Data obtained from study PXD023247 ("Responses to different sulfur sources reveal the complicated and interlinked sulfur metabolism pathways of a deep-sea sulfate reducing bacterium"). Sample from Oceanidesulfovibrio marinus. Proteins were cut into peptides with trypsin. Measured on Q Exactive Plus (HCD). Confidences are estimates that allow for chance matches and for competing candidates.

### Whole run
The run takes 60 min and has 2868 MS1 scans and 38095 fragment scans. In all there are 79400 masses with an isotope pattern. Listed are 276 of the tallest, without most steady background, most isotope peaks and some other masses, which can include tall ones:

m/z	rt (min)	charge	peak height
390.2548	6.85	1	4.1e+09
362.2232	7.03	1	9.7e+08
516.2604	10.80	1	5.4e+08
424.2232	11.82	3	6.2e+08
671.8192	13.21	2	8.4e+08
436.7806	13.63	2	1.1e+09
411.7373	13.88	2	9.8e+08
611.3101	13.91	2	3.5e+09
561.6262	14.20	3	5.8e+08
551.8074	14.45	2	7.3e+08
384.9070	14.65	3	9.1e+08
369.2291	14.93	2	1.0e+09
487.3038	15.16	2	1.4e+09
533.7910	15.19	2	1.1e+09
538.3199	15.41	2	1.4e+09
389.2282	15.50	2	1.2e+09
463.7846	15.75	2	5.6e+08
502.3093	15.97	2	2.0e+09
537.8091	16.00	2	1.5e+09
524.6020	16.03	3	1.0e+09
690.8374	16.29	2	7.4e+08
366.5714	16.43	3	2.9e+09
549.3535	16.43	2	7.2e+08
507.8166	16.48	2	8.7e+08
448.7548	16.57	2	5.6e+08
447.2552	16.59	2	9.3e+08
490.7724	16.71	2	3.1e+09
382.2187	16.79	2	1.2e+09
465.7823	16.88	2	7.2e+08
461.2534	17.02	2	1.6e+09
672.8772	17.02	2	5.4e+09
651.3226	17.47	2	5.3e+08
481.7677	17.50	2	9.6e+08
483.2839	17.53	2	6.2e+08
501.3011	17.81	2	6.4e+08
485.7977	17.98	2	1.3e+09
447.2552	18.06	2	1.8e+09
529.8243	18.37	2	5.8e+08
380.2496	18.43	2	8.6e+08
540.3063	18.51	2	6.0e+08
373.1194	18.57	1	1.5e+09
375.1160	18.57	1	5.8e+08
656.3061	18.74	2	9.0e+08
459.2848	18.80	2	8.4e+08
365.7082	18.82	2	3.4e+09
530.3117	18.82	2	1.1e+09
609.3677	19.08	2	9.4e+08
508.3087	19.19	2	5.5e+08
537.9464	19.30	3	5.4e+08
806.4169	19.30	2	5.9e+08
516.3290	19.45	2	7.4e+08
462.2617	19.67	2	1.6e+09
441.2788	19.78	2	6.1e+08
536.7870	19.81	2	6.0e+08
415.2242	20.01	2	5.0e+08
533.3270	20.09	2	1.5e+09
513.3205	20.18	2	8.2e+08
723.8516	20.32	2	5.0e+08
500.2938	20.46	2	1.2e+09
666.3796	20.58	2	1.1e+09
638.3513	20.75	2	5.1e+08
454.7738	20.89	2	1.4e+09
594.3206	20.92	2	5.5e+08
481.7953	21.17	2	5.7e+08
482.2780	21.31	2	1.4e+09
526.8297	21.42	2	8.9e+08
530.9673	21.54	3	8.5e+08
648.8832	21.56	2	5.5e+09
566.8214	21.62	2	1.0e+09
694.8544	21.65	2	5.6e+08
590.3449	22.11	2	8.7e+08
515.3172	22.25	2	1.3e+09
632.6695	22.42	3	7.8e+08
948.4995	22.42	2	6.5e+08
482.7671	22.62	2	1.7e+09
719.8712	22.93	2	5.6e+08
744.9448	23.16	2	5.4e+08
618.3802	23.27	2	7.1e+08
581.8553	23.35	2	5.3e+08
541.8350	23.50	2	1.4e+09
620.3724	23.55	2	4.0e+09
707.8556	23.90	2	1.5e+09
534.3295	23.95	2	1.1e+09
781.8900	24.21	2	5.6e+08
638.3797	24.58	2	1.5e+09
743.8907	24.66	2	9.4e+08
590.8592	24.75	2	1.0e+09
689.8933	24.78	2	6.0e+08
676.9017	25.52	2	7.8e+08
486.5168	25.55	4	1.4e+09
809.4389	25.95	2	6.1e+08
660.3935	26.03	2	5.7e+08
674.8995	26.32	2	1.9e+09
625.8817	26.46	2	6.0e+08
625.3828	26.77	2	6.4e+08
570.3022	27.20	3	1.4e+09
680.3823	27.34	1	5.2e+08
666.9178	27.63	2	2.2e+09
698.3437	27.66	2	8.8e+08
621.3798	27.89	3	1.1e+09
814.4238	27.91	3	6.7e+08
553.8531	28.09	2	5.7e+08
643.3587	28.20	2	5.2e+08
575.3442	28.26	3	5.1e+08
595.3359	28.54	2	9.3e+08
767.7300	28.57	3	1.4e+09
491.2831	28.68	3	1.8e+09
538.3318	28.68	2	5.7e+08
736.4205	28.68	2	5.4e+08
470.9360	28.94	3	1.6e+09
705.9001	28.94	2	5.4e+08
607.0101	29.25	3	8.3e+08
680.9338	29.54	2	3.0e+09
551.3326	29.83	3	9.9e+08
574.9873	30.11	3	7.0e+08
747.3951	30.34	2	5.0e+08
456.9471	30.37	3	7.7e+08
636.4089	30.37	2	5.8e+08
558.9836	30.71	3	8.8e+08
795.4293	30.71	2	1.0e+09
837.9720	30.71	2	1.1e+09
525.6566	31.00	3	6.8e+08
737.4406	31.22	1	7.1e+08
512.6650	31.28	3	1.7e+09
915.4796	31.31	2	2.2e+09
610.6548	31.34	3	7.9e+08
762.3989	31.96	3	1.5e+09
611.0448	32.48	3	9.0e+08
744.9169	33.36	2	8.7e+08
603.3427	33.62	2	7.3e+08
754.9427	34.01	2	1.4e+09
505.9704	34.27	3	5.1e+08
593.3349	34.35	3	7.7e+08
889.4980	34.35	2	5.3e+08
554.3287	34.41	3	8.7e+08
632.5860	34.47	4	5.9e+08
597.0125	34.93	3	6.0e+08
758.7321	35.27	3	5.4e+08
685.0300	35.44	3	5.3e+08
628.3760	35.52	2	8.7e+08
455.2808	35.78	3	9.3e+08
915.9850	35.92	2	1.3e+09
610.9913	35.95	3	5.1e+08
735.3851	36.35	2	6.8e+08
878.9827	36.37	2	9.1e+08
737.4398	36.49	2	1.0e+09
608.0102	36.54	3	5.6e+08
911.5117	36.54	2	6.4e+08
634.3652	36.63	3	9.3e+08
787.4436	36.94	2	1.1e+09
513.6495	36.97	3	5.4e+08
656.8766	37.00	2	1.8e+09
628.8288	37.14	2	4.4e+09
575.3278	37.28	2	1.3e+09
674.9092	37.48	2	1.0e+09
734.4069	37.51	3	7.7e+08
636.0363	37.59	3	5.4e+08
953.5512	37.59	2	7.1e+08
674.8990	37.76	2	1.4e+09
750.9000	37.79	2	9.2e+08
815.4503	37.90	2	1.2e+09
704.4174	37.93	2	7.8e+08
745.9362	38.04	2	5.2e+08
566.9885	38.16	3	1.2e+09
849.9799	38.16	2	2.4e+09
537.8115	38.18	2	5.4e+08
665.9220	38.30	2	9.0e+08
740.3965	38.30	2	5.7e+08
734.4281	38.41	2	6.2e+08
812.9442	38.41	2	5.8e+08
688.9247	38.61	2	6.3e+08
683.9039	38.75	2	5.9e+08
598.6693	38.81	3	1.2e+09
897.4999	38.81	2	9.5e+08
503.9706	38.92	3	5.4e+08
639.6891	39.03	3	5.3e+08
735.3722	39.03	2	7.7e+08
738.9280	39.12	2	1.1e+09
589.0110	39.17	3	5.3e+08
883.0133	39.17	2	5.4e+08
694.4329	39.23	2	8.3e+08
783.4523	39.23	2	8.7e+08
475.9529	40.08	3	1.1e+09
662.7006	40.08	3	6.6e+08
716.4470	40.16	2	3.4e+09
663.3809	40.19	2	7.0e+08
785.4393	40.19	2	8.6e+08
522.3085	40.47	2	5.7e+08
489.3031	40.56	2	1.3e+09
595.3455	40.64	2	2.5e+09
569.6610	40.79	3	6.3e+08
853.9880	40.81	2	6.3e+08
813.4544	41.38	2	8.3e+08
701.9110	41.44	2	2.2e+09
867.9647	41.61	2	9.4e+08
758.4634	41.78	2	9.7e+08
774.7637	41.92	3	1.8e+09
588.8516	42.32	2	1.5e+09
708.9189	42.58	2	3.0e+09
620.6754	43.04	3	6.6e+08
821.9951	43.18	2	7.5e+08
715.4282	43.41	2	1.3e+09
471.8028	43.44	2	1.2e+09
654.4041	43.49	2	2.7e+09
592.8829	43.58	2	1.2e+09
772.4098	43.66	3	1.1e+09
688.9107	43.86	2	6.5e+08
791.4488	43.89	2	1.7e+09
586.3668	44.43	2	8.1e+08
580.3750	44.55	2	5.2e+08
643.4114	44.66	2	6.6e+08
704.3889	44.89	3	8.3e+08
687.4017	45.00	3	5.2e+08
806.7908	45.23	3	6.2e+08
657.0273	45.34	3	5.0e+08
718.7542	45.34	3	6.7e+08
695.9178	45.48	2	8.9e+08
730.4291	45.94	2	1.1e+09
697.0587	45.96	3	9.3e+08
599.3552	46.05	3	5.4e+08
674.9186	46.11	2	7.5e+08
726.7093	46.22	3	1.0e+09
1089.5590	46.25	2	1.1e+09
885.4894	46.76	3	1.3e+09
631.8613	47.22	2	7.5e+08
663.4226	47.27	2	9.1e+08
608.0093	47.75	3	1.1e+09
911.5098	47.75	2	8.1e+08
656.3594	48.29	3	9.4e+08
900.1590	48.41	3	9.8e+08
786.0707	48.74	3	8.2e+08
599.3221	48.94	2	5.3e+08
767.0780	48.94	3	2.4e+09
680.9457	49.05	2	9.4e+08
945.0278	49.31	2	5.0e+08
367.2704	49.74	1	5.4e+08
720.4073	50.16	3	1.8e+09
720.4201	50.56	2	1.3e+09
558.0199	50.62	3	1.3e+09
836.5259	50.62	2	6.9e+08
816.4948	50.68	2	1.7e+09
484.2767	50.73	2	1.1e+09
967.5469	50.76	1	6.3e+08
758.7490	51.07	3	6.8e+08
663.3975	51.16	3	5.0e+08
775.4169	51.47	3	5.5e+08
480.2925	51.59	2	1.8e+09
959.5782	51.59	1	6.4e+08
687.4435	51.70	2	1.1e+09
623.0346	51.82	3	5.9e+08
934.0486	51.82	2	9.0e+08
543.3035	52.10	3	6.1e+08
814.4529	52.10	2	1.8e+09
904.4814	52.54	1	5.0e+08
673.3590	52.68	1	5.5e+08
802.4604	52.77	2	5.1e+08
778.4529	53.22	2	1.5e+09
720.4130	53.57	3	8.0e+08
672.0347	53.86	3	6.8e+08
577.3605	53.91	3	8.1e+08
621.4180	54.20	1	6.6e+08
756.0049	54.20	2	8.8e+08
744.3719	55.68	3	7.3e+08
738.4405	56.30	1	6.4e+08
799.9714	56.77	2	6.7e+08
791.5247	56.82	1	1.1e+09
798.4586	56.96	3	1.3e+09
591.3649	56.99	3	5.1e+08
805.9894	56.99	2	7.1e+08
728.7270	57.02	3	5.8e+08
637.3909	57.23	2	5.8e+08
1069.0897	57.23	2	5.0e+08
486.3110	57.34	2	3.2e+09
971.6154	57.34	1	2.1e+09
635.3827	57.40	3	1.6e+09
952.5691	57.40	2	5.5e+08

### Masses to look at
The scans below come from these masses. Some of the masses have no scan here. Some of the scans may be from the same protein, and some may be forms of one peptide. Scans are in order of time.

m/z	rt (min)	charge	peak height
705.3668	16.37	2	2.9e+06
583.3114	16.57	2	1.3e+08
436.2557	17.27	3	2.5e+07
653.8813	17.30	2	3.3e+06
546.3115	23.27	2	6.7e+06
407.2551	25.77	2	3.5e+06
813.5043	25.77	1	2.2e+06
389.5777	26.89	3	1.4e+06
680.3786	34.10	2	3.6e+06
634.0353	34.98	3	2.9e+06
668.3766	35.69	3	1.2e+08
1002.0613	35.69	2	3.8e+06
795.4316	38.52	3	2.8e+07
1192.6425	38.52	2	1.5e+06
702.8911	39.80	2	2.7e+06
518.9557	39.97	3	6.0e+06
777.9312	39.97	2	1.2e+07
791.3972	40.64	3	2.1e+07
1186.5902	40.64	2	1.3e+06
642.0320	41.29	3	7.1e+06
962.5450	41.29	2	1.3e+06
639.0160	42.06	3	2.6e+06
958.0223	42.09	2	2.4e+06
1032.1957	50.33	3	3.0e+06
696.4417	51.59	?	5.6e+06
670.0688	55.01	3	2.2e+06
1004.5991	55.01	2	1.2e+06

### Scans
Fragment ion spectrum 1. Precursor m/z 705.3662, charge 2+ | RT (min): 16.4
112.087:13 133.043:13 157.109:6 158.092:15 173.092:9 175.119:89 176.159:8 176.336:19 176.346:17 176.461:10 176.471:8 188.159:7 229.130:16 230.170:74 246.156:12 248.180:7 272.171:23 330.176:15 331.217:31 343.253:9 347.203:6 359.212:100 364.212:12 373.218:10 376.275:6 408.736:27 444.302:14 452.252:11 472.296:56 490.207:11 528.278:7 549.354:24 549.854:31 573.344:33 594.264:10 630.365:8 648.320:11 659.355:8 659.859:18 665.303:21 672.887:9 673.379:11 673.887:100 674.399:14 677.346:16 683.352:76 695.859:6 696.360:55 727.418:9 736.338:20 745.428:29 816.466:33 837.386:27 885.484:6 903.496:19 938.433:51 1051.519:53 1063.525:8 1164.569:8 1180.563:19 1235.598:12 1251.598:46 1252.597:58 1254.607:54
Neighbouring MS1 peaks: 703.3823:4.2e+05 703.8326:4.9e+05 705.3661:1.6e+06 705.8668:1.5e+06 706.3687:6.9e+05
Proposed sequence: (+229.16)-ELTTAASC(+57.02)TAR
Match probability: 0.99
Identified fragments: 112.09: imm R-17; 133.04: imm C(cam); 157.11: y1-18; 158.09: y1-17; 173.09: int TA; 175.12: y1; 229.13: y2-17; 230.17: whole tag; 246.16: y2; 330.18: y3-17; 331.22: a1; 347.20: y3; 359.21: b1; 444.30: a2; 472.30: b2; 490.21: y4-17; 573.34: b3; 594.26: y5; 665.30: y6; 696.36: precursor-18^2; 727.42: b5-18; 736.34: y7; 745.43: b5; 816.47: b6; 837.39: y8; 885.48: b7-18; 903.50: b7; 938.43: y9; 1051.52: y10; 1063.53: b8; 1164.57: b9

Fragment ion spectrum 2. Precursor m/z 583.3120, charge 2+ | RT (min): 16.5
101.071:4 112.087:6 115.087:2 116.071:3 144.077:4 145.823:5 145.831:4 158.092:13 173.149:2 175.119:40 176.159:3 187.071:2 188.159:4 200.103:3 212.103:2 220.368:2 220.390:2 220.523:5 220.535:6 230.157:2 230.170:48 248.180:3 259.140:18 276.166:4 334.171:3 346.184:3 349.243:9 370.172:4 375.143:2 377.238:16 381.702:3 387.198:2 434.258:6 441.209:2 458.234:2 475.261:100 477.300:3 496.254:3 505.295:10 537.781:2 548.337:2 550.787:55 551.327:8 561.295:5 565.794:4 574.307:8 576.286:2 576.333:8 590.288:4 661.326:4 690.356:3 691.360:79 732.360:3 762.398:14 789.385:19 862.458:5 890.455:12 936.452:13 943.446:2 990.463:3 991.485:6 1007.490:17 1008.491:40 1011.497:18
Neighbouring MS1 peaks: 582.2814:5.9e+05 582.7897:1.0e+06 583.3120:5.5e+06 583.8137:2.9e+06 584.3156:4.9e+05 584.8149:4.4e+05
Proposed sequence: (+229.16)-FGAADAQTR
Match probability: 0.99
Identified fragments: 101.07: imm Q; 112.09: imm R-17; 158.09: y1-17; 175.12: y1; 187.07: int AD; 200.10: int AQ; 230.17: whole tag; 259.14: y2-17; 276.17: y2; 349.24: a1; 377.24: b1; 387.20: y3-17; 434.26: b2; 458.23: y4-17; 475.26: y4; 477.30: a3; 505.30: b3; 548.34: a4; 574.31: precursor-18^2; 576.33: b4; 590.29: y5; 661.33: y6; 691.36: b5; 732.36: y7; 762.40: b6; 789.39: y8; 862.46: a7; 890.46: b7

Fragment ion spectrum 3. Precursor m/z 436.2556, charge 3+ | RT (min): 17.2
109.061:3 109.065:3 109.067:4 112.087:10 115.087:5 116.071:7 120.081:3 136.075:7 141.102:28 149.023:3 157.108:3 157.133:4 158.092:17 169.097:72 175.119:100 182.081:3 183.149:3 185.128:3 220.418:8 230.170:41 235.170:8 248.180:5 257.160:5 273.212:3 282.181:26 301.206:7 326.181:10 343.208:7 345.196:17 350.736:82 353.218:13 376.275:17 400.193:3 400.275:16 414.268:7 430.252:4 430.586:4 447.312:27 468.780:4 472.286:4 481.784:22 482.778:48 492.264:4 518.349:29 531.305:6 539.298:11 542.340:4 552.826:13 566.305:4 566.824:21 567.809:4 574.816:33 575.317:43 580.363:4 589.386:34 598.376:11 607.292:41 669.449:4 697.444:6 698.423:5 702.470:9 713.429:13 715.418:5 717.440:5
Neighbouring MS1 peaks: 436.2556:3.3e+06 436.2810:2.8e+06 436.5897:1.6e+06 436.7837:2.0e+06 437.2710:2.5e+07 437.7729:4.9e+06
Proposed sequence: (+229.16)-DFDK(+229.16)PAR
Match probability: 0.99
Identified fragments: 112.09: imm R-17; 120.08: imm F; 157.11: y1-18; 158.09: y1-17; 175.12: y1; 230.17: whole tag; 326.18: y3-17; 343.21: y3; 345.20: b1; 350.74: y4^2; 430.25: precursor-18^3; 430.59: precursor-18^3+i; 481.78: y6^2; 482.78: b4^2; 492.26: b2; 531.31: b5^2; 566.82: b6^2; 607.29: b3

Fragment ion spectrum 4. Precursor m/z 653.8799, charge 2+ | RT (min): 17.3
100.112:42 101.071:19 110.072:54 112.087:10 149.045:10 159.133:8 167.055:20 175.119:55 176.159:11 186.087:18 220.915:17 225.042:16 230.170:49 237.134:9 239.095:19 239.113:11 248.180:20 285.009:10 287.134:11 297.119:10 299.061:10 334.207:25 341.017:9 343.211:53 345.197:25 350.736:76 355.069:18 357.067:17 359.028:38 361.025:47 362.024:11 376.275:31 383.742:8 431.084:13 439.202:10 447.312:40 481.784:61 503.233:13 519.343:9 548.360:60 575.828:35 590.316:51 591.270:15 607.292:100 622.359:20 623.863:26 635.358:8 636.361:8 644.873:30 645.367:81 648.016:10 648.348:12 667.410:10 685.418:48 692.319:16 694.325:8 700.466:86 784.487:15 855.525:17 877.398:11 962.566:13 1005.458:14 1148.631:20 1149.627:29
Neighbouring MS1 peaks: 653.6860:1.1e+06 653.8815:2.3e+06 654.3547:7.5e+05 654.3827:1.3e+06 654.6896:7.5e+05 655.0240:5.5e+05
The same neutral mass as scan 3, in a different charge state and at about the same time. Shared peaks include scan 3's b1, b3, y1, y3, y4^2 and y6^2.
Proposed sequence: (+229.16)-DFDK(+229.16)PAR
Match probability: 0.75
Identified fragments: 112.09: imm R-17; 175.12: y1; 230.17: whole tag; 343.21: y3; 345.20: b1; 350.74: y4^2; 481.78: y6^2; 607.29: b3; 644.87: precursor-18^2; 645.37: precursor-17^2; 700.47: y4; 962.57: y6

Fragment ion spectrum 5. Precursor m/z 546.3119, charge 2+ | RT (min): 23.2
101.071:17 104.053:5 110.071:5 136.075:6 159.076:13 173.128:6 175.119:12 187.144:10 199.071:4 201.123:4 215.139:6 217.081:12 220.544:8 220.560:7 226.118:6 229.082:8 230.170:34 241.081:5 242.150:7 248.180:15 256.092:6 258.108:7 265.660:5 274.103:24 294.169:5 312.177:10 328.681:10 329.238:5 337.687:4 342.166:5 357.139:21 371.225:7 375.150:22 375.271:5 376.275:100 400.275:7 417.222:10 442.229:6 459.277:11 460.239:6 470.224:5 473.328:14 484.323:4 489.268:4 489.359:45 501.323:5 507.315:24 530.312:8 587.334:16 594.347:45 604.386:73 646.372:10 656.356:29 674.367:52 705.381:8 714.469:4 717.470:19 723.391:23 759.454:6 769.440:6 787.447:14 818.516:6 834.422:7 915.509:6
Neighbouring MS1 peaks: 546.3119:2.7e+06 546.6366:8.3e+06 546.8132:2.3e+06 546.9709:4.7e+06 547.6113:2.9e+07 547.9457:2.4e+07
Proposed sequence: TGDTIDLK(+229.16)
Match probability: 0.99
Identified fragments: 159.08: b2; 230.17: whole tag; 256.09: b3-18; 274.10: b3; 357.14: b4-18; 375.15: b4; 376.28: y1; 470.22: b5-18; 489.36: y2; 604.39: y3; 717.47: y4; 818.52: y5

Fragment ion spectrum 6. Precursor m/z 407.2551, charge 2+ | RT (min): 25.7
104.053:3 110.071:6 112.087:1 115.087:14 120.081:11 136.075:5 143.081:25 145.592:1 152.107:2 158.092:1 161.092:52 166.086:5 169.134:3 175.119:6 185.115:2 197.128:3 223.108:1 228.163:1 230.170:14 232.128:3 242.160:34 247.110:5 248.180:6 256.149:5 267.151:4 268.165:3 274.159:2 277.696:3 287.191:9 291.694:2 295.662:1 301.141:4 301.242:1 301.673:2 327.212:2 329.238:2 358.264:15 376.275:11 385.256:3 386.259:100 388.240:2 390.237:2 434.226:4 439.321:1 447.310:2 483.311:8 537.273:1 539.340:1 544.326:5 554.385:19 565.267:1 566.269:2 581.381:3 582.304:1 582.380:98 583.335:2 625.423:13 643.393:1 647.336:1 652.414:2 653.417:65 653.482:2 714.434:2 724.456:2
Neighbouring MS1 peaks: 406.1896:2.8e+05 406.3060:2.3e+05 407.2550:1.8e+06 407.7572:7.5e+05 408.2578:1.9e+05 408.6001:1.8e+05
Proposed sequence: (+229.16)-GVPVAAA
Match probability: 0.85
Identified fragments: 143.08: y2-18; 161.09: y2; 169.13: int VP-28; 197.13: int VP; 230.17: whole tag; 232.13: y3; 268.17: int PVA; 287.19: b1; 358.26: a2; 386.26: b2; 483.31: b3; 554.39: a4; 582.38: b4; 625.42: a5; 653.42: b5; 724.46: b6

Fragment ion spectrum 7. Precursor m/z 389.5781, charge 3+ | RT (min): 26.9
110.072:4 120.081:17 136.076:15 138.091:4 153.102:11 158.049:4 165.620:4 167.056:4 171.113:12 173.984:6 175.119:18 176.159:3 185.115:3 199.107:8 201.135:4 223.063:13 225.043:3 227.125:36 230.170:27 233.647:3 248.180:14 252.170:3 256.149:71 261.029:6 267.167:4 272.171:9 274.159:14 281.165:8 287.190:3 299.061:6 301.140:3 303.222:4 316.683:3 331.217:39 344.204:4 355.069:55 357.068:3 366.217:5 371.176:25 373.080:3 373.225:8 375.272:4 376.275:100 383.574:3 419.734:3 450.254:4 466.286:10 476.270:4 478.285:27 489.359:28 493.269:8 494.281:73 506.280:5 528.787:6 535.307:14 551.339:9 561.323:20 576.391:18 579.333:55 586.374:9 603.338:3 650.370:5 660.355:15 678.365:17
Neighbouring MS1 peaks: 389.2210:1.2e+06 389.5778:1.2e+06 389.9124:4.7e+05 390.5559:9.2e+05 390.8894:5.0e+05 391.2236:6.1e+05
Proposed sequence: unassigned

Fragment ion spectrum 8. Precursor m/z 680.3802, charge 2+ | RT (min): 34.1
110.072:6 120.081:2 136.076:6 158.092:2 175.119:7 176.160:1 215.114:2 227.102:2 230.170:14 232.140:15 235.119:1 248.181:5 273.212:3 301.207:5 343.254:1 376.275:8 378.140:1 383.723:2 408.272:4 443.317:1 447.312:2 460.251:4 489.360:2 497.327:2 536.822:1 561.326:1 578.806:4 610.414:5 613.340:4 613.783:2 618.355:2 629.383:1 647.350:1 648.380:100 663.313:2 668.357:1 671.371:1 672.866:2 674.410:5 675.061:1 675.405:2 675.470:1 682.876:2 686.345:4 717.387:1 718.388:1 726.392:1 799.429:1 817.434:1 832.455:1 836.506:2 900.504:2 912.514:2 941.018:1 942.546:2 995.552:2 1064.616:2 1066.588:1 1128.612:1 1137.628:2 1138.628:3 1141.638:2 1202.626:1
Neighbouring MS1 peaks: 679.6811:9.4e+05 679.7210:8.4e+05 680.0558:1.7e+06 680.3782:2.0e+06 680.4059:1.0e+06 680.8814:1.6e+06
Proposed sequence: (+229.16)-AM(+15.99)LLPEVEGR
Match probability: 0.99
Identified fragments: 158.09: y1-17; 175.12: y1; 215.11: y2-17; 230.17: whole tag; 232.14: y2; 273.21: a1; 301.21: b1; 460.25: y4; 497.33: b3-64; 561.33: b3; 610.41: b4-64; 648.38: precursor-64^2; 671.37: precursor-18^2; 674.41: b4; 686.35: y6; 799.43: y7; 836.51: b6-64; 900.50: b6; 912.51: y8; 995.55: y9-64; 1064.62: b8-64; 1128.61: b8

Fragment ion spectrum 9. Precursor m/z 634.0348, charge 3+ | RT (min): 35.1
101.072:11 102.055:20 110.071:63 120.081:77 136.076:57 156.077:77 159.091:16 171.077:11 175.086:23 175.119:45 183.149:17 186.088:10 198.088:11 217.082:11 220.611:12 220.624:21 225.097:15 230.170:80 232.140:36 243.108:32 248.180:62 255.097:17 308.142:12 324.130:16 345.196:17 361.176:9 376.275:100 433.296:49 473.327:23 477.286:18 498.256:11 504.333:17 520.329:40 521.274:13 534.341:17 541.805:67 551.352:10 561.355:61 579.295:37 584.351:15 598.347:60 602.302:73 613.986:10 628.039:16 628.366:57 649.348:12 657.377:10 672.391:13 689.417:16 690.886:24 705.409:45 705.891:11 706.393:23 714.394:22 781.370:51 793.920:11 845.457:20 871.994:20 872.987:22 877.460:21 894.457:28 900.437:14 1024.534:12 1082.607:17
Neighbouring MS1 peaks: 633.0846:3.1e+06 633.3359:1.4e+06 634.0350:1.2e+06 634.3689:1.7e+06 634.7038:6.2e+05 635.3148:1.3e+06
Proposed sequence: unassigned

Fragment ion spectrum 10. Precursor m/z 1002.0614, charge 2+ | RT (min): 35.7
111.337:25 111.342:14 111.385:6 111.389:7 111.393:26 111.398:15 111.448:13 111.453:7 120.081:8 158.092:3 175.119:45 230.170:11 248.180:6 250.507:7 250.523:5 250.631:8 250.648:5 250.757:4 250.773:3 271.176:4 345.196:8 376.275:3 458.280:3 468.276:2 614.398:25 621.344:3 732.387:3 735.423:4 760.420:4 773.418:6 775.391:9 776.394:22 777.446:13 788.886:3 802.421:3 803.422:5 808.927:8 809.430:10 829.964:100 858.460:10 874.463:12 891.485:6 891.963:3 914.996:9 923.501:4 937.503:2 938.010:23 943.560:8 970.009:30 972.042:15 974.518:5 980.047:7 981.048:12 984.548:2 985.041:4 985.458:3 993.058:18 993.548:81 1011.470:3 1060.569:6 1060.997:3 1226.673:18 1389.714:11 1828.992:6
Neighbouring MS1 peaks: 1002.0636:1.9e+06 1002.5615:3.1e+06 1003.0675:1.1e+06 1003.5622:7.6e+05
Proposed sequence: (+229.16)-DIYRPGETVEGVAVLR
Match probability: 0.99
Identified fragments: 158.09: y1-17; 175.12: y1; 230.17: whole tag; 271.18: y2-17; 345.20: b1; 458.28: b2; 614.40: y6; 621.34: b3; 760.42: b4-17; 777.45: b4; 808.93: b13^2; 809.43: b13^2+i; 829.96: y15^2; 858.46: b14^2; 915.00: b15^2; 943.56: y9; 993.06: precursor-18^2; 993.55: precursor-17^2; 1060.57: b7; 1226.67: y12; 1389.71: b10; 1828.99: b15

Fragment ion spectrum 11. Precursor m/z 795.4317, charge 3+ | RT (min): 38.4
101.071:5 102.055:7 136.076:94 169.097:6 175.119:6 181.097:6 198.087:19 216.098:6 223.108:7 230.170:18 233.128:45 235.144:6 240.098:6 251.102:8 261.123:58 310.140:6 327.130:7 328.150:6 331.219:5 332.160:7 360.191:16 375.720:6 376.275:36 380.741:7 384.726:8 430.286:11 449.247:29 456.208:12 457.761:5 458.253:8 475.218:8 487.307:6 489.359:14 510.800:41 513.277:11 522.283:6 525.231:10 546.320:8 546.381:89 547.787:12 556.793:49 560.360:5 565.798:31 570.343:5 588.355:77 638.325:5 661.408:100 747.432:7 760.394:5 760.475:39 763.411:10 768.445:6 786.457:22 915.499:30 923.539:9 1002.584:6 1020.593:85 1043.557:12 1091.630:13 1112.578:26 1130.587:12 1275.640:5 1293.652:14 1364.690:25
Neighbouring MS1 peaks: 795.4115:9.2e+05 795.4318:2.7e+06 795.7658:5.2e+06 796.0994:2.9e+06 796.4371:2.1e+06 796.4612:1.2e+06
Proposed sequence: (+229.16)-TVGTPTEQSYAPYVN(+0.98)GLK(+229.16)
Match probability: 0.99
Identified fragments: 101.07: imm Q; 102.06: imm E; 136.08: imm Y; 169.10: int AP; 198.09: int QS-18; 216.10: int QS; 223.11: int SY-28; 230.17: whole tag; 233.13: int PY-28; 251.10: int SY; 261.12: int PY; 310.14: int PTE-18; 328.15: int PTE; 331.22: b1; 332.16: int YAP; 360.19: int PYV; 376.28: y1; 380.74: y5^2; 430.29: b2; 456.21: int PTEQ; 475.22: int PYVN(+0.98); 487.31: b3; 489.36: y2; 510.80: y7^2; 546.32: y8^2; 546.38: y3; 560.36: a4; 570.34: b4-18; 588.36: b4; 661.41: y4; 760.48: y5; 768.45: b6-18; 786.46: b6; 915.50: b7; 923.54: y6; 1020.59: y7; 1043.56: b8; 1091.63: y8; 1112.58: b9-18; 1130.59: b9; 1275.64: b10-18; 1293.65: b10; 1364.69: b11

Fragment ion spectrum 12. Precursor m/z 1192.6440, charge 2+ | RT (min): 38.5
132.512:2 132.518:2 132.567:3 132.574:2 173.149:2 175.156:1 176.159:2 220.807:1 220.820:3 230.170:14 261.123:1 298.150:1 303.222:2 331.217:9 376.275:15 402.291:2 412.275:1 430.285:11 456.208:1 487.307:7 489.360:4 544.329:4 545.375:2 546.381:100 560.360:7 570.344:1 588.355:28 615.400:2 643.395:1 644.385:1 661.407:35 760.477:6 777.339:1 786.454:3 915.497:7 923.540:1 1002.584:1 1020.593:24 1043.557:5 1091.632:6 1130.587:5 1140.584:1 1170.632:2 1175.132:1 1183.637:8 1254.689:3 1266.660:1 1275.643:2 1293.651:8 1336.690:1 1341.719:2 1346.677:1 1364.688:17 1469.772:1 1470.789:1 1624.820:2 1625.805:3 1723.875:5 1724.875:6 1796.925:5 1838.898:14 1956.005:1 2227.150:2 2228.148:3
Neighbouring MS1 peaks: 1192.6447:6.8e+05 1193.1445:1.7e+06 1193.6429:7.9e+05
The same neutral mass as scan 11, in a different charge state and at about the same time. Recurring here: scan 11's y1, y2, y3, y4, y5, y6, y7 and y8.
Proposed sequence: (+229.16)-TVGTPTEQSYAPYVN(+0.98)GLK(+229.16)
Match probability: 0.99
Identified fragments: 230.17: whole tag; 261.12: int PY; 303.22: a1; 331.22: b1; 376.28: y1; 402.29: a2; 412.28: b2-18; 430.29: b2; 456.21: int PTEQ; 487.31: b3; 489.36: y2; 546.38: y3; 560.36: a4; 570.34: b4-18; 588.36: b4; 643.40: y4-18; 644.39: y4-17; 661.41: y4; 760.48: y5; 786.45: b6; 915.50: b7; 923.54: y6; 1020.59: y7; 1043.56: b8; 1091.63: y8; 1130.59: b9; 1183.64: precursor-18^2; 1254.69: y9; 1275.64: b10-18; 1293.65: b10; 1336.69: a11; 1341.72: y10; 1346.68: b11-18; 1364.69: b11; 1469.77: y11; 1723.88: b14; 1724.88: b14+i; 1796.93: y14; 1838.90: b15

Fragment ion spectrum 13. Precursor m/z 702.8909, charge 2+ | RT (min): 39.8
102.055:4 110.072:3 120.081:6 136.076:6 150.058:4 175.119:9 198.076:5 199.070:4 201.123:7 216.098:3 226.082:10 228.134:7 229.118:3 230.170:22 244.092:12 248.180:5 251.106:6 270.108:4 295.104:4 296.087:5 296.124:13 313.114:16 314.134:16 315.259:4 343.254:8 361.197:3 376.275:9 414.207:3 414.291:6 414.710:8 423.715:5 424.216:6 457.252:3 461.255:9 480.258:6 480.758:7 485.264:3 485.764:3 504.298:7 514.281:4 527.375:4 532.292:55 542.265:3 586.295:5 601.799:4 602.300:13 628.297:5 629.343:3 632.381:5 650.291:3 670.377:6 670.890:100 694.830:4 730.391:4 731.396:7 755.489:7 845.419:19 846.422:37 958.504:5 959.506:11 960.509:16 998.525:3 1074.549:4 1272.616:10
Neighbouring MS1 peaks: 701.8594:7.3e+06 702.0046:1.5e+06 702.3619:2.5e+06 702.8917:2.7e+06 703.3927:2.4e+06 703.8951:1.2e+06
Proposed sequence: (+229.16)-LAILDEAGM(+15.99)AR
Match probability: 0.45
Identified fragments: 102.06: imm E; 175.12: y1; 230.17: whole tag; 315.26: a1; 343.25: b1; 414.29: b2; 457.25: y5-64; 527.38: b3; 586.30: y6-64; 650.29: y6; 670.89: precursor-64^2; 755.49: b5; 998.53: y10-64

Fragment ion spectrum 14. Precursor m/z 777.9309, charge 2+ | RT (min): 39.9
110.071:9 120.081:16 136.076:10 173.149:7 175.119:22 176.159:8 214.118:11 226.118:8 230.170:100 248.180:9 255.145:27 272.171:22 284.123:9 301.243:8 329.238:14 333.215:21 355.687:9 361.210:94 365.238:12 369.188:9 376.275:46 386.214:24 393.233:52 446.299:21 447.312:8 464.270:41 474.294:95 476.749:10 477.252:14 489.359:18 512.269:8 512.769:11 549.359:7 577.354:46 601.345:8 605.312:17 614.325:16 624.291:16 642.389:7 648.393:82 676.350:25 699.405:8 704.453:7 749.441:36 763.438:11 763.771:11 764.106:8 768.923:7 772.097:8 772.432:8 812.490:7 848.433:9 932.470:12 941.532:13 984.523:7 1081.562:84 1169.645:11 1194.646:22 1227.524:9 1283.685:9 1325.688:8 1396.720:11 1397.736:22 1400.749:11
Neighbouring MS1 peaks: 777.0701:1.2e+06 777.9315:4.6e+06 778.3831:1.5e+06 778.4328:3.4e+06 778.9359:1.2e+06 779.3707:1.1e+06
Proposed sequence: (+229.16)-MLPAGLEVENPR
Match probability: 0.99
Identified fragments: 175.12: y1; 226.12: int PAG; 230.17: whole tag; 255.15: y2-17; 272.17: y2; 333.22: a1; 361.21: b1; 369.19: y3-17; 386.21: y3; 446.30: a2; 474.29: b2; 614.33: y5; 642.39: b4; 699.41: b5; 768.92: precursor-18^2; 812.49: b6; 941.53: b7; 1081.56: y10; 1169.65: b9; 1194.65: y11; 1283.69: b10

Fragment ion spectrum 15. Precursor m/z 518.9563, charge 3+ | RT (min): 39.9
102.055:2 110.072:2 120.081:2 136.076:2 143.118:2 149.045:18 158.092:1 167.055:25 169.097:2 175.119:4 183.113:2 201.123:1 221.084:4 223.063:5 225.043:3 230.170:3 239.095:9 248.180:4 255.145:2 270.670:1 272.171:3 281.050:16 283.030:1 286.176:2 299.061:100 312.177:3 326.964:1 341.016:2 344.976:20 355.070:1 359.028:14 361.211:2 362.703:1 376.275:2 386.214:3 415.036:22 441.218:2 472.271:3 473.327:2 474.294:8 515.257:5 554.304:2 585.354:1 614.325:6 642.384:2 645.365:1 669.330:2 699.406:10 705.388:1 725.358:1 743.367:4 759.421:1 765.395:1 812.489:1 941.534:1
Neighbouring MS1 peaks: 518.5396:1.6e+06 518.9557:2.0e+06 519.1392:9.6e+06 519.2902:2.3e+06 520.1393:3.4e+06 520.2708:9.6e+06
Same neutral mass as scan 14, in a different charge state and at about the same time. Shared peaks include that scan's b4, b5, b6, b7, y1, y2, y3 and y5.
Proposed sequence: (+229.16)-MLPAGLEVENPR
Match probability: 0.99
Identified fragments: 102.06: imm E; 158.09: y1-17; 175.12: y1; 230.17: whole tag; 255.15: y2-17; 272.17: y2; 361.21: b1; 386.21: y3; 474.29: b2; 515.26: y4; 614.33: y5; 642.38: b4; 699.41: b5; 725.36: y6-18; 743.37: y6; 812.49: b6; 941.53: b7

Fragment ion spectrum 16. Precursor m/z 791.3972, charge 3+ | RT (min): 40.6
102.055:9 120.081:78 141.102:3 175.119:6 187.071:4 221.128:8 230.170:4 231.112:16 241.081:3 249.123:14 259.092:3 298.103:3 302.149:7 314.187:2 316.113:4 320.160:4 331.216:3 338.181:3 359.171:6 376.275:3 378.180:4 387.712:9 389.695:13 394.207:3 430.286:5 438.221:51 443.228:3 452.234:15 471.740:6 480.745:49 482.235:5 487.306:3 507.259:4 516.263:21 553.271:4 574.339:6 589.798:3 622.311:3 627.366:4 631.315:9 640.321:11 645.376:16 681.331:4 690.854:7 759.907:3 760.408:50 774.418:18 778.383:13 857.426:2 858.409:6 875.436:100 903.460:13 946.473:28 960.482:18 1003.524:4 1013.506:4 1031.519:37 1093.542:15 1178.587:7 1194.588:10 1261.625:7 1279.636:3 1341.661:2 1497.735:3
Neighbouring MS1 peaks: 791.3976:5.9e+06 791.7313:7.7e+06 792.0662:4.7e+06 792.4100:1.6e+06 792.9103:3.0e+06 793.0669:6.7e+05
Proposed sequence: (+229.16)-TVGSAEEGAFTFAPPQAGSYR
Match probability: 0.99
Identified fragments: 102.06: imm E; 120.08: imm F; 175.12: y1; 187.07: int EG; 221.13: int FT-28; 230.17: whole tag; 231.11: int FT-18; 241.08: int EE-18; 249.12: int FT; 259.09: int EE; 298.10: int EEG-18; 302.15: int AFT-18; 316.11: int EEG; 320.16: int AFT; 331.22: b1; 338.18: y2; 389.70: y7^2; 394.21: int APPQ; 430.29: b2; 438.22: y8^2; 482.24: y4; 487.31: b3; 553.27: y5; 574.34: b4; 627.37: b5-18; 645.38: b5; 681.33: y6; 774.42: b6; 778.38: y7; 857.43: y8-18; 858.41: y8-17; 875.44: y8; 903.46: b7; 946.47: y9; 960.48: b8; 1003.52: a9; 1013.51: b9-18; 1031.52: b9; 1093.54: y10; 1178.59: b10; 1194.59: y11; 1261.63: b11-18; 1279.64: b11; 1341.66: y12; 1497.74: b13

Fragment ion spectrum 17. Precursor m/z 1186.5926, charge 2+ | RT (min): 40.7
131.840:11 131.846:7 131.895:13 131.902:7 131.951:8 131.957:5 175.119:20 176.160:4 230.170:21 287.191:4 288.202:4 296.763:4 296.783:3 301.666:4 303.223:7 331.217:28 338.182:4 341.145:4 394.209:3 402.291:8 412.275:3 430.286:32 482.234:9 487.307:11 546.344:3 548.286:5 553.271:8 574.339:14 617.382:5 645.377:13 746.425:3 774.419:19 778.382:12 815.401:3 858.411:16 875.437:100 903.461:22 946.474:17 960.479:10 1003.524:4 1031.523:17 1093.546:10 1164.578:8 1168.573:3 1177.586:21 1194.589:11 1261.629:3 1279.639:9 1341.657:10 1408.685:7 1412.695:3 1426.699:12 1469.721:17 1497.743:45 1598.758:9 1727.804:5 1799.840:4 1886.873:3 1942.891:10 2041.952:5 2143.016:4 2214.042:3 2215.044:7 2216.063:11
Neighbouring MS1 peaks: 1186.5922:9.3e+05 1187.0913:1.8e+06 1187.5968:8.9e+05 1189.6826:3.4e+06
Same neutral mass as scan 16, in a different charge state and at about the same time. The peaks in common include that scan's y4, y5, y7, y8, y9, y10, y11 and y12.
Proposed sequence: (+229.16)-TVGSAEEGAFTFAPPQAGSYR
Match probability: 0.99
Identified fragments: 175.12: y1; 230.17: whole tag; 303.22: a1; 331.22: b1; 338.18: y2; 394.21: int APPQ; 402.29: a2; 412.28: b2-18; 430.29: b2; 482.23: y4; 487.31: b3; 546.34: a4; 553.27: y5; 574.34: b4; 617.38: a5; 645.38: b5; 746.43: a6; 774.42: b6; 778.38: y7; 858.41: y8-17; 875.44: y8; 903.46: b7; 946.47: y9; 960.48: b8; 1003.52: a9; 1031.52: b9; 1093.55: y10; 1177.59: precursor-18^2; 1194.59: y11; 1261.63: b11-18; 1279.64: b11; 1341.66: y12; 1408.69: b12-18; 1412.70: y13; 1426.70: b12; 1469.72: y14; 1497.74: b13; 1598.76: y15; 1727.80: y16; 1942.89: y19; 2041.95: y20

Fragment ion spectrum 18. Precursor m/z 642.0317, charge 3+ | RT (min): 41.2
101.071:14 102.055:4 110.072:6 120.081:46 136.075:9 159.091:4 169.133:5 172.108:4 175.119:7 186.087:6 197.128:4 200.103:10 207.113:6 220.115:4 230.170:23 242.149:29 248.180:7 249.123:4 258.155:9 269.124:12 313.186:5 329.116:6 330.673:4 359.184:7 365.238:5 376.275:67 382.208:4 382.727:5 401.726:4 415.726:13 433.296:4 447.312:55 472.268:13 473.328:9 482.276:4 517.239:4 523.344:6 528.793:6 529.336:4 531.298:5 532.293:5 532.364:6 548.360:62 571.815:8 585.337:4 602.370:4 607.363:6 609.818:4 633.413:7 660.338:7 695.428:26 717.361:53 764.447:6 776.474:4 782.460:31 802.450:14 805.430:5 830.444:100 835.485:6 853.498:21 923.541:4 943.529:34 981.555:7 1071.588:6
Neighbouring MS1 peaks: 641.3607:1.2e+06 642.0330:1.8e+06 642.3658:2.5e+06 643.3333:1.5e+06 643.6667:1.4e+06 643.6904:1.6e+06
Proposed sequence: (+229.16)-ATEEGIIQASFTAK(+229.16)
Match probability: 0.99
Identified fragments: 101.07: imm Q; 102.06: imm E; 120.08: imm F; 172.11: int QA-28; 200.10: int QA; 230.17: whole tag; 242.15: int IQ; 249.12: int FT; 313.19: int IQA; 376.28: y1; 382.73: y5-18^2; 447.31: y2; 482.28: y7-18^2; 531.30: b3; 548.36: y3; 660.34: b4; 695.43: y4; 717.36: b5; 764.45: y5-18; 782.46: y5; 802.45: a6; 830.44: b6; 835.49: y6-18; 853.50: y6; 943.53: b7; 981.56: y7; 1071.59: b8

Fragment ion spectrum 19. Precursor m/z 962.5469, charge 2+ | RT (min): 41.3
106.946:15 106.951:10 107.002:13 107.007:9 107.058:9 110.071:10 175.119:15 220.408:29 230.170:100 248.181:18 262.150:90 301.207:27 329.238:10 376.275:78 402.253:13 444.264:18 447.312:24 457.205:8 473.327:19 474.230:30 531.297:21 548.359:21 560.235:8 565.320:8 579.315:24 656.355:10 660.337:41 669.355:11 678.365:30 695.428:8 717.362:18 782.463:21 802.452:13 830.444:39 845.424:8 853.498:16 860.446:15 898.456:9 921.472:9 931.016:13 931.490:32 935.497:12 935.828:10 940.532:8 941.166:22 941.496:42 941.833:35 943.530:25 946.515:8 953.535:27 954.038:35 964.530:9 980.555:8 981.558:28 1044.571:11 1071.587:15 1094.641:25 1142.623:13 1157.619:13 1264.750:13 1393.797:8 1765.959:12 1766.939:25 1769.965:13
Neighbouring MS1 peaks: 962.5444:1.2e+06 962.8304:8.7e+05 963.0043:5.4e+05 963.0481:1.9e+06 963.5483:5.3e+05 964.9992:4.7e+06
Same neutral mass as scan 18, at another charge and at about the same time. Shared peaks include scan 18's b8, y1, y2, y3, y4, y5, y6 and y7.
Proposed sequence: (+229.16)-ATEEGIIQASFTAK(+229.16)
Match probability: 0.99
Identified fragments: 230.17: whole tag; 301.21: b1; 376.28: y1; 402.25: b2; 447.31: y2; 531.30: b3; 548.36: y3; 660.34: b4; 695.43: y4; 717.36: b5; 782.46: y5; 802.45: a6; 830.44: b6; 853.50: y6; 943.53: b7; 953.54: precursor-18^2; 954.04: precursor-18^2+i; 964.53: y7-17; 981.56: y7; 1071.59: b8; 1094.64: y8; 1142.62: b9; 1264.75: y10; 1393.80: y11

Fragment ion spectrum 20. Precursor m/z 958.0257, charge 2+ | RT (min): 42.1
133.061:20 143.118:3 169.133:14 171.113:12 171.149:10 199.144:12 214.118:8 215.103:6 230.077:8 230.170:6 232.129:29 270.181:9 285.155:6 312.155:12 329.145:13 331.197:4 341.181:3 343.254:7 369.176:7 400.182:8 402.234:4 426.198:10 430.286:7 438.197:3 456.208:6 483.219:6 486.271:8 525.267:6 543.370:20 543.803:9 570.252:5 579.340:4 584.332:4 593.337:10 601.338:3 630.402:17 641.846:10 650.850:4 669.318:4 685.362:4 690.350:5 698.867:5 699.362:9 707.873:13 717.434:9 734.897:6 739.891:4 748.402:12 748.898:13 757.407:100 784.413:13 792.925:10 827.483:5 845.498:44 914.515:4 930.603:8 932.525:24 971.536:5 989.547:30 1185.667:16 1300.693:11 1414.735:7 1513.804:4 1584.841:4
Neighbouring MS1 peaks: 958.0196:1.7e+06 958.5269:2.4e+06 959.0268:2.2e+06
Proposed sequence: (+229.16)-LSISSQSGPVDNVAVVN
Match probability: 0.99
Identified fragments: 133.06: y1; 214.12: y2-18; 215.10: y2-17; 230.17: whole tag; 232.13: y2; 270.18: int VAV; 285.16: int NVA; 312.16: int PVD; 329.15: int VDN; 331.20: y3; 341.18: int SGPV; 343.25: b1; 369.18: int GPVD; 400.18: int DNVA; 402.23: y4; 426.20: int PVDN; 430.29: b2; 525.27: int PVDNV; 543.37: b3; 630.40: b4; 717.43: b5; 827.48: b6-18; 845.50: b6; 914.52: b7-18; 932.53: b7; 971.54: b8-18; 989.55: b8; 1185.67: b10; 1300.69: b11; 1414.74: b12; 1513.80: b13; 1584.84: b14

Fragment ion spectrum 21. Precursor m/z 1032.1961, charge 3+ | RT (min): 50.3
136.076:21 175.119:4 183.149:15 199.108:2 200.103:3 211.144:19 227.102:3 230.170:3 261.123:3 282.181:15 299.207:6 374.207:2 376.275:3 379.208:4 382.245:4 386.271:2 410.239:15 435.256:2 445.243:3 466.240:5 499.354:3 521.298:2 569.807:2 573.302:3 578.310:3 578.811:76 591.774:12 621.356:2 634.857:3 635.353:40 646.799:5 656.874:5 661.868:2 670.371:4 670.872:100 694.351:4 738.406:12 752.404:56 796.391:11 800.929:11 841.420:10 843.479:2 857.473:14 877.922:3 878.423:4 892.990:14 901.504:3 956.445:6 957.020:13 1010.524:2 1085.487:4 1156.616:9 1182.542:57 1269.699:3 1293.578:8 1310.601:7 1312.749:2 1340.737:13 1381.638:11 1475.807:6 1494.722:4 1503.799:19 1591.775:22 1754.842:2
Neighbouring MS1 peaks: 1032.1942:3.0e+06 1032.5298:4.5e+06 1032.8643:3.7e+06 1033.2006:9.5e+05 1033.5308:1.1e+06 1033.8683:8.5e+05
Proposed sequence: (+229.16)-RLPGSETADIAYPLAQPEDFDLSGFR
Match probability: 0.99
Identified fragments: 136.08: imm Y; 175.12: y1; 183.15: int LP-28; 199.11: int PE-28; 200.10: int AQ; 211.14: int LP; 227.10: int PE; 230.17: whole tag; 261.12: int YP; 282.18: int PLA; 374.21: int YPL; 379.21: y3; 386.27: b1; 410.24: int PLAQ; 435.26: b6^2; 445.24: int IAYP; 466.24: y4; 499.35: b2; 521.30: b8^2; 569.81: b9-18^2; 578.81: b9^2; 591.77: y10^2; 635.35: b10^2; 646.80: y11-18^2; 661.87: b11-18^2; 670.87: b11^2; 694.35: y6; 752.40: b12^2; 796.39: y14^2; 800.93: b13^2; 841.42: y7; 857.47: b14^2; 877.92: y15^2; 878.42: y15^2+i; 892.99: b15^2; 956.45: y8; 957.02: b16^2; 1085.49: y9; 1156.62: b9; 1182.54: y10; 1269.70: b10; 1293.58: y11-17; 1310.60: y11; 1312.75: a11; 1340.74: b11; 1381.64: y12; 1475.81: a12; 1494.72: y13; 1503.80: b12; 1591.78: y14; 1754.84: y15

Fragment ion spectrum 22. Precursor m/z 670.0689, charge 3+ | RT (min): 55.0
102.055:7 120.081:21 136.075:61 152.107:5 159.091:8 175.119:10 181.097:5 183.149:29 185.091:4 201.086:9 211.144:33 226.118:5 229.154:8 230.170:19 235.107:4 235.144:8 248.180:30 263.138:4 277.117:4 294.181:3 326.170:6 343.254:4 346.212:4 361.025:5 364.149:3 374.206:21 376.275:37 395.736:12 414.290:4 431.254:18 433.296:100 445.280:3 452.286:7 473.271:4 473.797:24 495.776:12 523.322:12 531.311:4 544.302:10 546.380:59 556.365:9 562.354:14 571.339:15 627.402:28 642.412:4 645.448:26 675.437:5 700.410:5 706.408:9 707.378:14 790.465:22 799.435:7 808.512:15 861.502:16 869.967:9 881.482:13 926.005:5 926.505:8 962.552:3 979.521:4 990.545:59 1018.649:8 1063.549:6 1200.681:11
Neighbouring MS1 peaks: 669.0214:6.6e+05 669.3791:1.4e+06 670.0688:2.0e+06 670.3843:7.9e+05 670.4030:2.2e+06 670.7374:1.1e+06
Proposed sequence: (+229.16)-GIGVAYAEPLYVLGK(+229.16)
Match probability: 0.99
Identified fragments: 102.06: imm E; 136.08: imm Y; 183.15: int PL-28; 201.09: int AE; 211.14: int PL; 230.17: whole tag; 235.11: int AY; 235.14: int YV-28; 263.14: int YV; 364.15: int YAE; 374.21: int PLY; 376.28: y1; 433.30: y2; 546.38: y3; 556.37: b4; 627.40: b5; 645.45: y4; 790.47: b6; 808.51: y5; 861.50: b7; 962.55: a8; 990.55: b8; 1018.65: y7; 1200.68: b10

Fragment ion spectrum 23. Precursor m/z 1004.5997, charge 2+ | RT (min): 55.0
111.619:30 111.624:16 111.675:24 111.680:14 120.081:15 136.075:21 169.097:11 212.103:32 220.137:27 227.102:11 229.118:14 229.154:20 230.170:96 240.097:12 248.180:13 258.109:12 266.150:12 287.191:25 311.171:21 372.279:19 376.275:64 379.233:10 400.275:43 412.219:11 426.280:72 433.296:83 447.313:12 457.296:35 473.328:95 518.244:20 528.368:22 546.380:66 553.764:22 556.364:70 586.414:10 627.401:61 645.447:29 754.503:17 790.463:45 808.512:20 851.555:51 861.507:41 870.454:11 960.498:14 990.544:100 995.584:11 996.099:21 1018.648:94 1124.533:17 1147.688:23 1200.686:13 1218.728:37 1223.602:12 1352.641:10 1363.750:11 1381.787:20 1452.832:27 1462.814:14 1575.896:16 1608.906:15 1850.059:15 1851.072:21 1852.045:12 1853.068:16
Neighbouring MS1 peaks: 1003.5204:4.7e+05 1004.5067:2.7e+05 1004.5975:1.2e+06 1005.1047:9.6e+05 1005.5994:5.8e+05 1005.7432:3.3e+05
The same neutral mass as scan 22, at another charge and at about the same time. The peaks in common include scan 22's b8, b10, y1, y2, y3, y4, y5 and y7.
Proposed sequence: (+229.16)-GIGVAYAEPLYVLGK(+229.16)
Match probability: 0.99
Identified fragments: 136.08: imm Y; 227.10: int EP; 230.17: whole tag; 287.19: b1; 372.28: a2; 376.28: y1; 400.28: b2; 433.30: y2; 457.30: b3; 528.37: y3-18; 546.38: y3; 556.36: b4; 627.40: b5; 645.45: y4; 790.46: b6; 808.51: y5; 861.51: b7; 990.54: b8; 995.58: precursor-18^2; 1018.65: y7; 1147.69: y8; 1200.69: b10; 1218.73: y9; 1363.75: b11; 1381.79: y10; 1452.83: y11; 1462.81: b12; 1575.90: b13; 1608.91: y13
Further peaks fit a co-eluting peptide: (+229.16)-TEEETFSAVEQVEPPEPTFDK(+229.16)PGTETLPTLPNVTPPALPK(+229.16) (5+), giving 473.33: y2; 586.41: y3; 754.50: y5; 851.56: y6; 1124.53: b8; 1223.60: b9; 1352.64: b10

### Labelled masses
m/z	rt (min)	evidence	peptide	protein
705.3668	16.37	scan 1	(+229.16)-ELTTAASC(+57.02)TAR	mnmA
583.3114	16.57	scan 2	(+229.16)-FGAADAQTR	Alpha-2-macroglobulin family protein (A0ABX6NE97)
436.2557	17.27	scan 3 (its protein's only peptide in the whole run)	(+229.16)-DFDK(+229.16)PAR	Peptidyl-prolyl cis-trans isomerase (A0A6P1ZK03) (rests on one peptide)
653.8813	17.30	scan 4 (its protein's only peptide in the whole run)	(+229.16)-DFDK(+229.16)PAR (uncertain)	Peptidyl-prolyl cis-trans isomerase (A0A6P1ZK03), if the peptide is right (rests on one peptide)
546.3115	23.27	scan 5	TGDTIDLK(+229.16)	Alpha-2-macroglobulin family protein (A0ABX6NE97)
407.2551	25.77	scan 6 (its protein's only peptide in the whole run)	(+229.16)-GVPVAAA	Glycosyltransferase (A0ABX6NCP8) (rests on one peptide)
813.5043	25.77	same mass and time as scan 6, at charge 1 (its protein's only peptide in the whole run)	(+229.16)-GVPVAAA	Glycosyltransferase (A0ABX6NCP8) (rests on one peptide)
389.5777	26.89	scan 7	unlabelled	-
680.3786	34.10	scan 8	(+229.16)-AM(+15.99)LLPEVEGR	Alpha-2-macroglobulin family protein (A0ABX6NE97)
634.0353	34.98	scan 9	unlabelled	-
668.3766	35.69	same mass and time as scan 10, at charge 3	(+229.16)-DIYRPGETVEGVAVLR	Alpha-2-macroglobulin family protein (A0ABX6NE97)
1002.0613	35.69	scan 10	(+229.16)-DIYRPGETVEGVAVLR	Alpha-2-macroglobulin family protein (A0ABX6NE97)
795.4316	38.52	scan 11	(+229.16)-TVGTPTEQSYAPYVN(+0.98)GLK(+229.16)	Alpha-2-macroglobulin family protein (A0ABX6NE97)
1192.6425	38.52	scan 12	(+229.16)-TVGTPTEQSYAPYVN(+0.98)GLK(+229.16)	Alpha-2-macroglobulin family protein (A0ABX6NE97)
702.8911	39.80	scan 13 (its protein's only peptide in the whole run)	(+229.16)-LAILDEAGM(+15.99)AR (only a guess)	hisS, if the peptide is right (rests on one peptide)
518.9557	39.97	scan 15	(+229.16)-MLPAGLEVENPR	Alpha-2-macroglobulin family protein (A0ABX6NE97)
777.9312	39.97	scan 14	(+229.16)-MLPAGLEVENPR	Alpha-2-macroglobulin family protein (A0ABX6NE97)
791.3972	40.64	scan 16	(+229.16)-TVGSAEEGAFTFAPPQAGSYR	Alpha-2-macroglobulin family protein (A0ABX6NE97)
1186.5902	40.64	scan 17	(+229.16)-TVGSAEEGAFTFAPPQAGSYR	Alpha-2-macroglobulin family protein (A0ABX6NE97)
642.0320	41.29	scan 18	(+229.16)-ATEEGIIQASFTAK(+229.16)	Alpha-2-macroglobulin family protein (A0ABX6NE97)
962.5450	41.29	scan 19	(+229.16)-ATEEGIIQASFTAK(+229.16)	Alpha-2-macroglobulin family protein (A0ABX6NE97)
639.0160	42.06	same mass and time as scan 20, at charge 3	(+229.16)-LSISSQSGPVDNVAVVN	Alpha-2-macroglobulin family protein (A0ABX6NE97)
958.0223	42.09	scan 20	(+229.16)-LSISSQSGPVDNVAVVN	Alpha-2-macroglobulin family protein (A0ABX6NE97)
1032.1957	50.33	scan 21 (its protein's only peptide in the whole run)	(+229.16)-RLPGSETADIAYPLAQPEDFDLSGFR	DUF362 domain-containing protein (A0ABX6NHE7) (rests on one peptide)
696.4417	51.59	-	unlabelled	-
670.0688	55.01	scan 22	(+229.16)-GIGVAYAEPLYVLGK(+229.16)	mnmA
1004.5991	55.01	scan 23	(+229.16)-GIGVAYAEPLYVLGK(+229.16)	mnmA

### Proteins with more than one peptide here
- Scans 1, 22 and 23: 2 peptides of tRNA-specific 2-thiouridylase MnmA (mnmA, A0ABX6NMF9). These scans cover residues 285-299 and 312-322 of its 397 residues.
- Scans 2, 5, 8, 10, 11, 12, 14, 15, 16, 17, 18, 19 and 20: 9 peptides of Alpha-2-macroglobulin family protein (E8L03_03960, A0ABX6NE97). These scans cover residues 614-629, 907-927, 1126-1135, 1201-1209, 1281-1294, 1675-1692, 1701-1708 and 1720-1748 of its 1882 residues.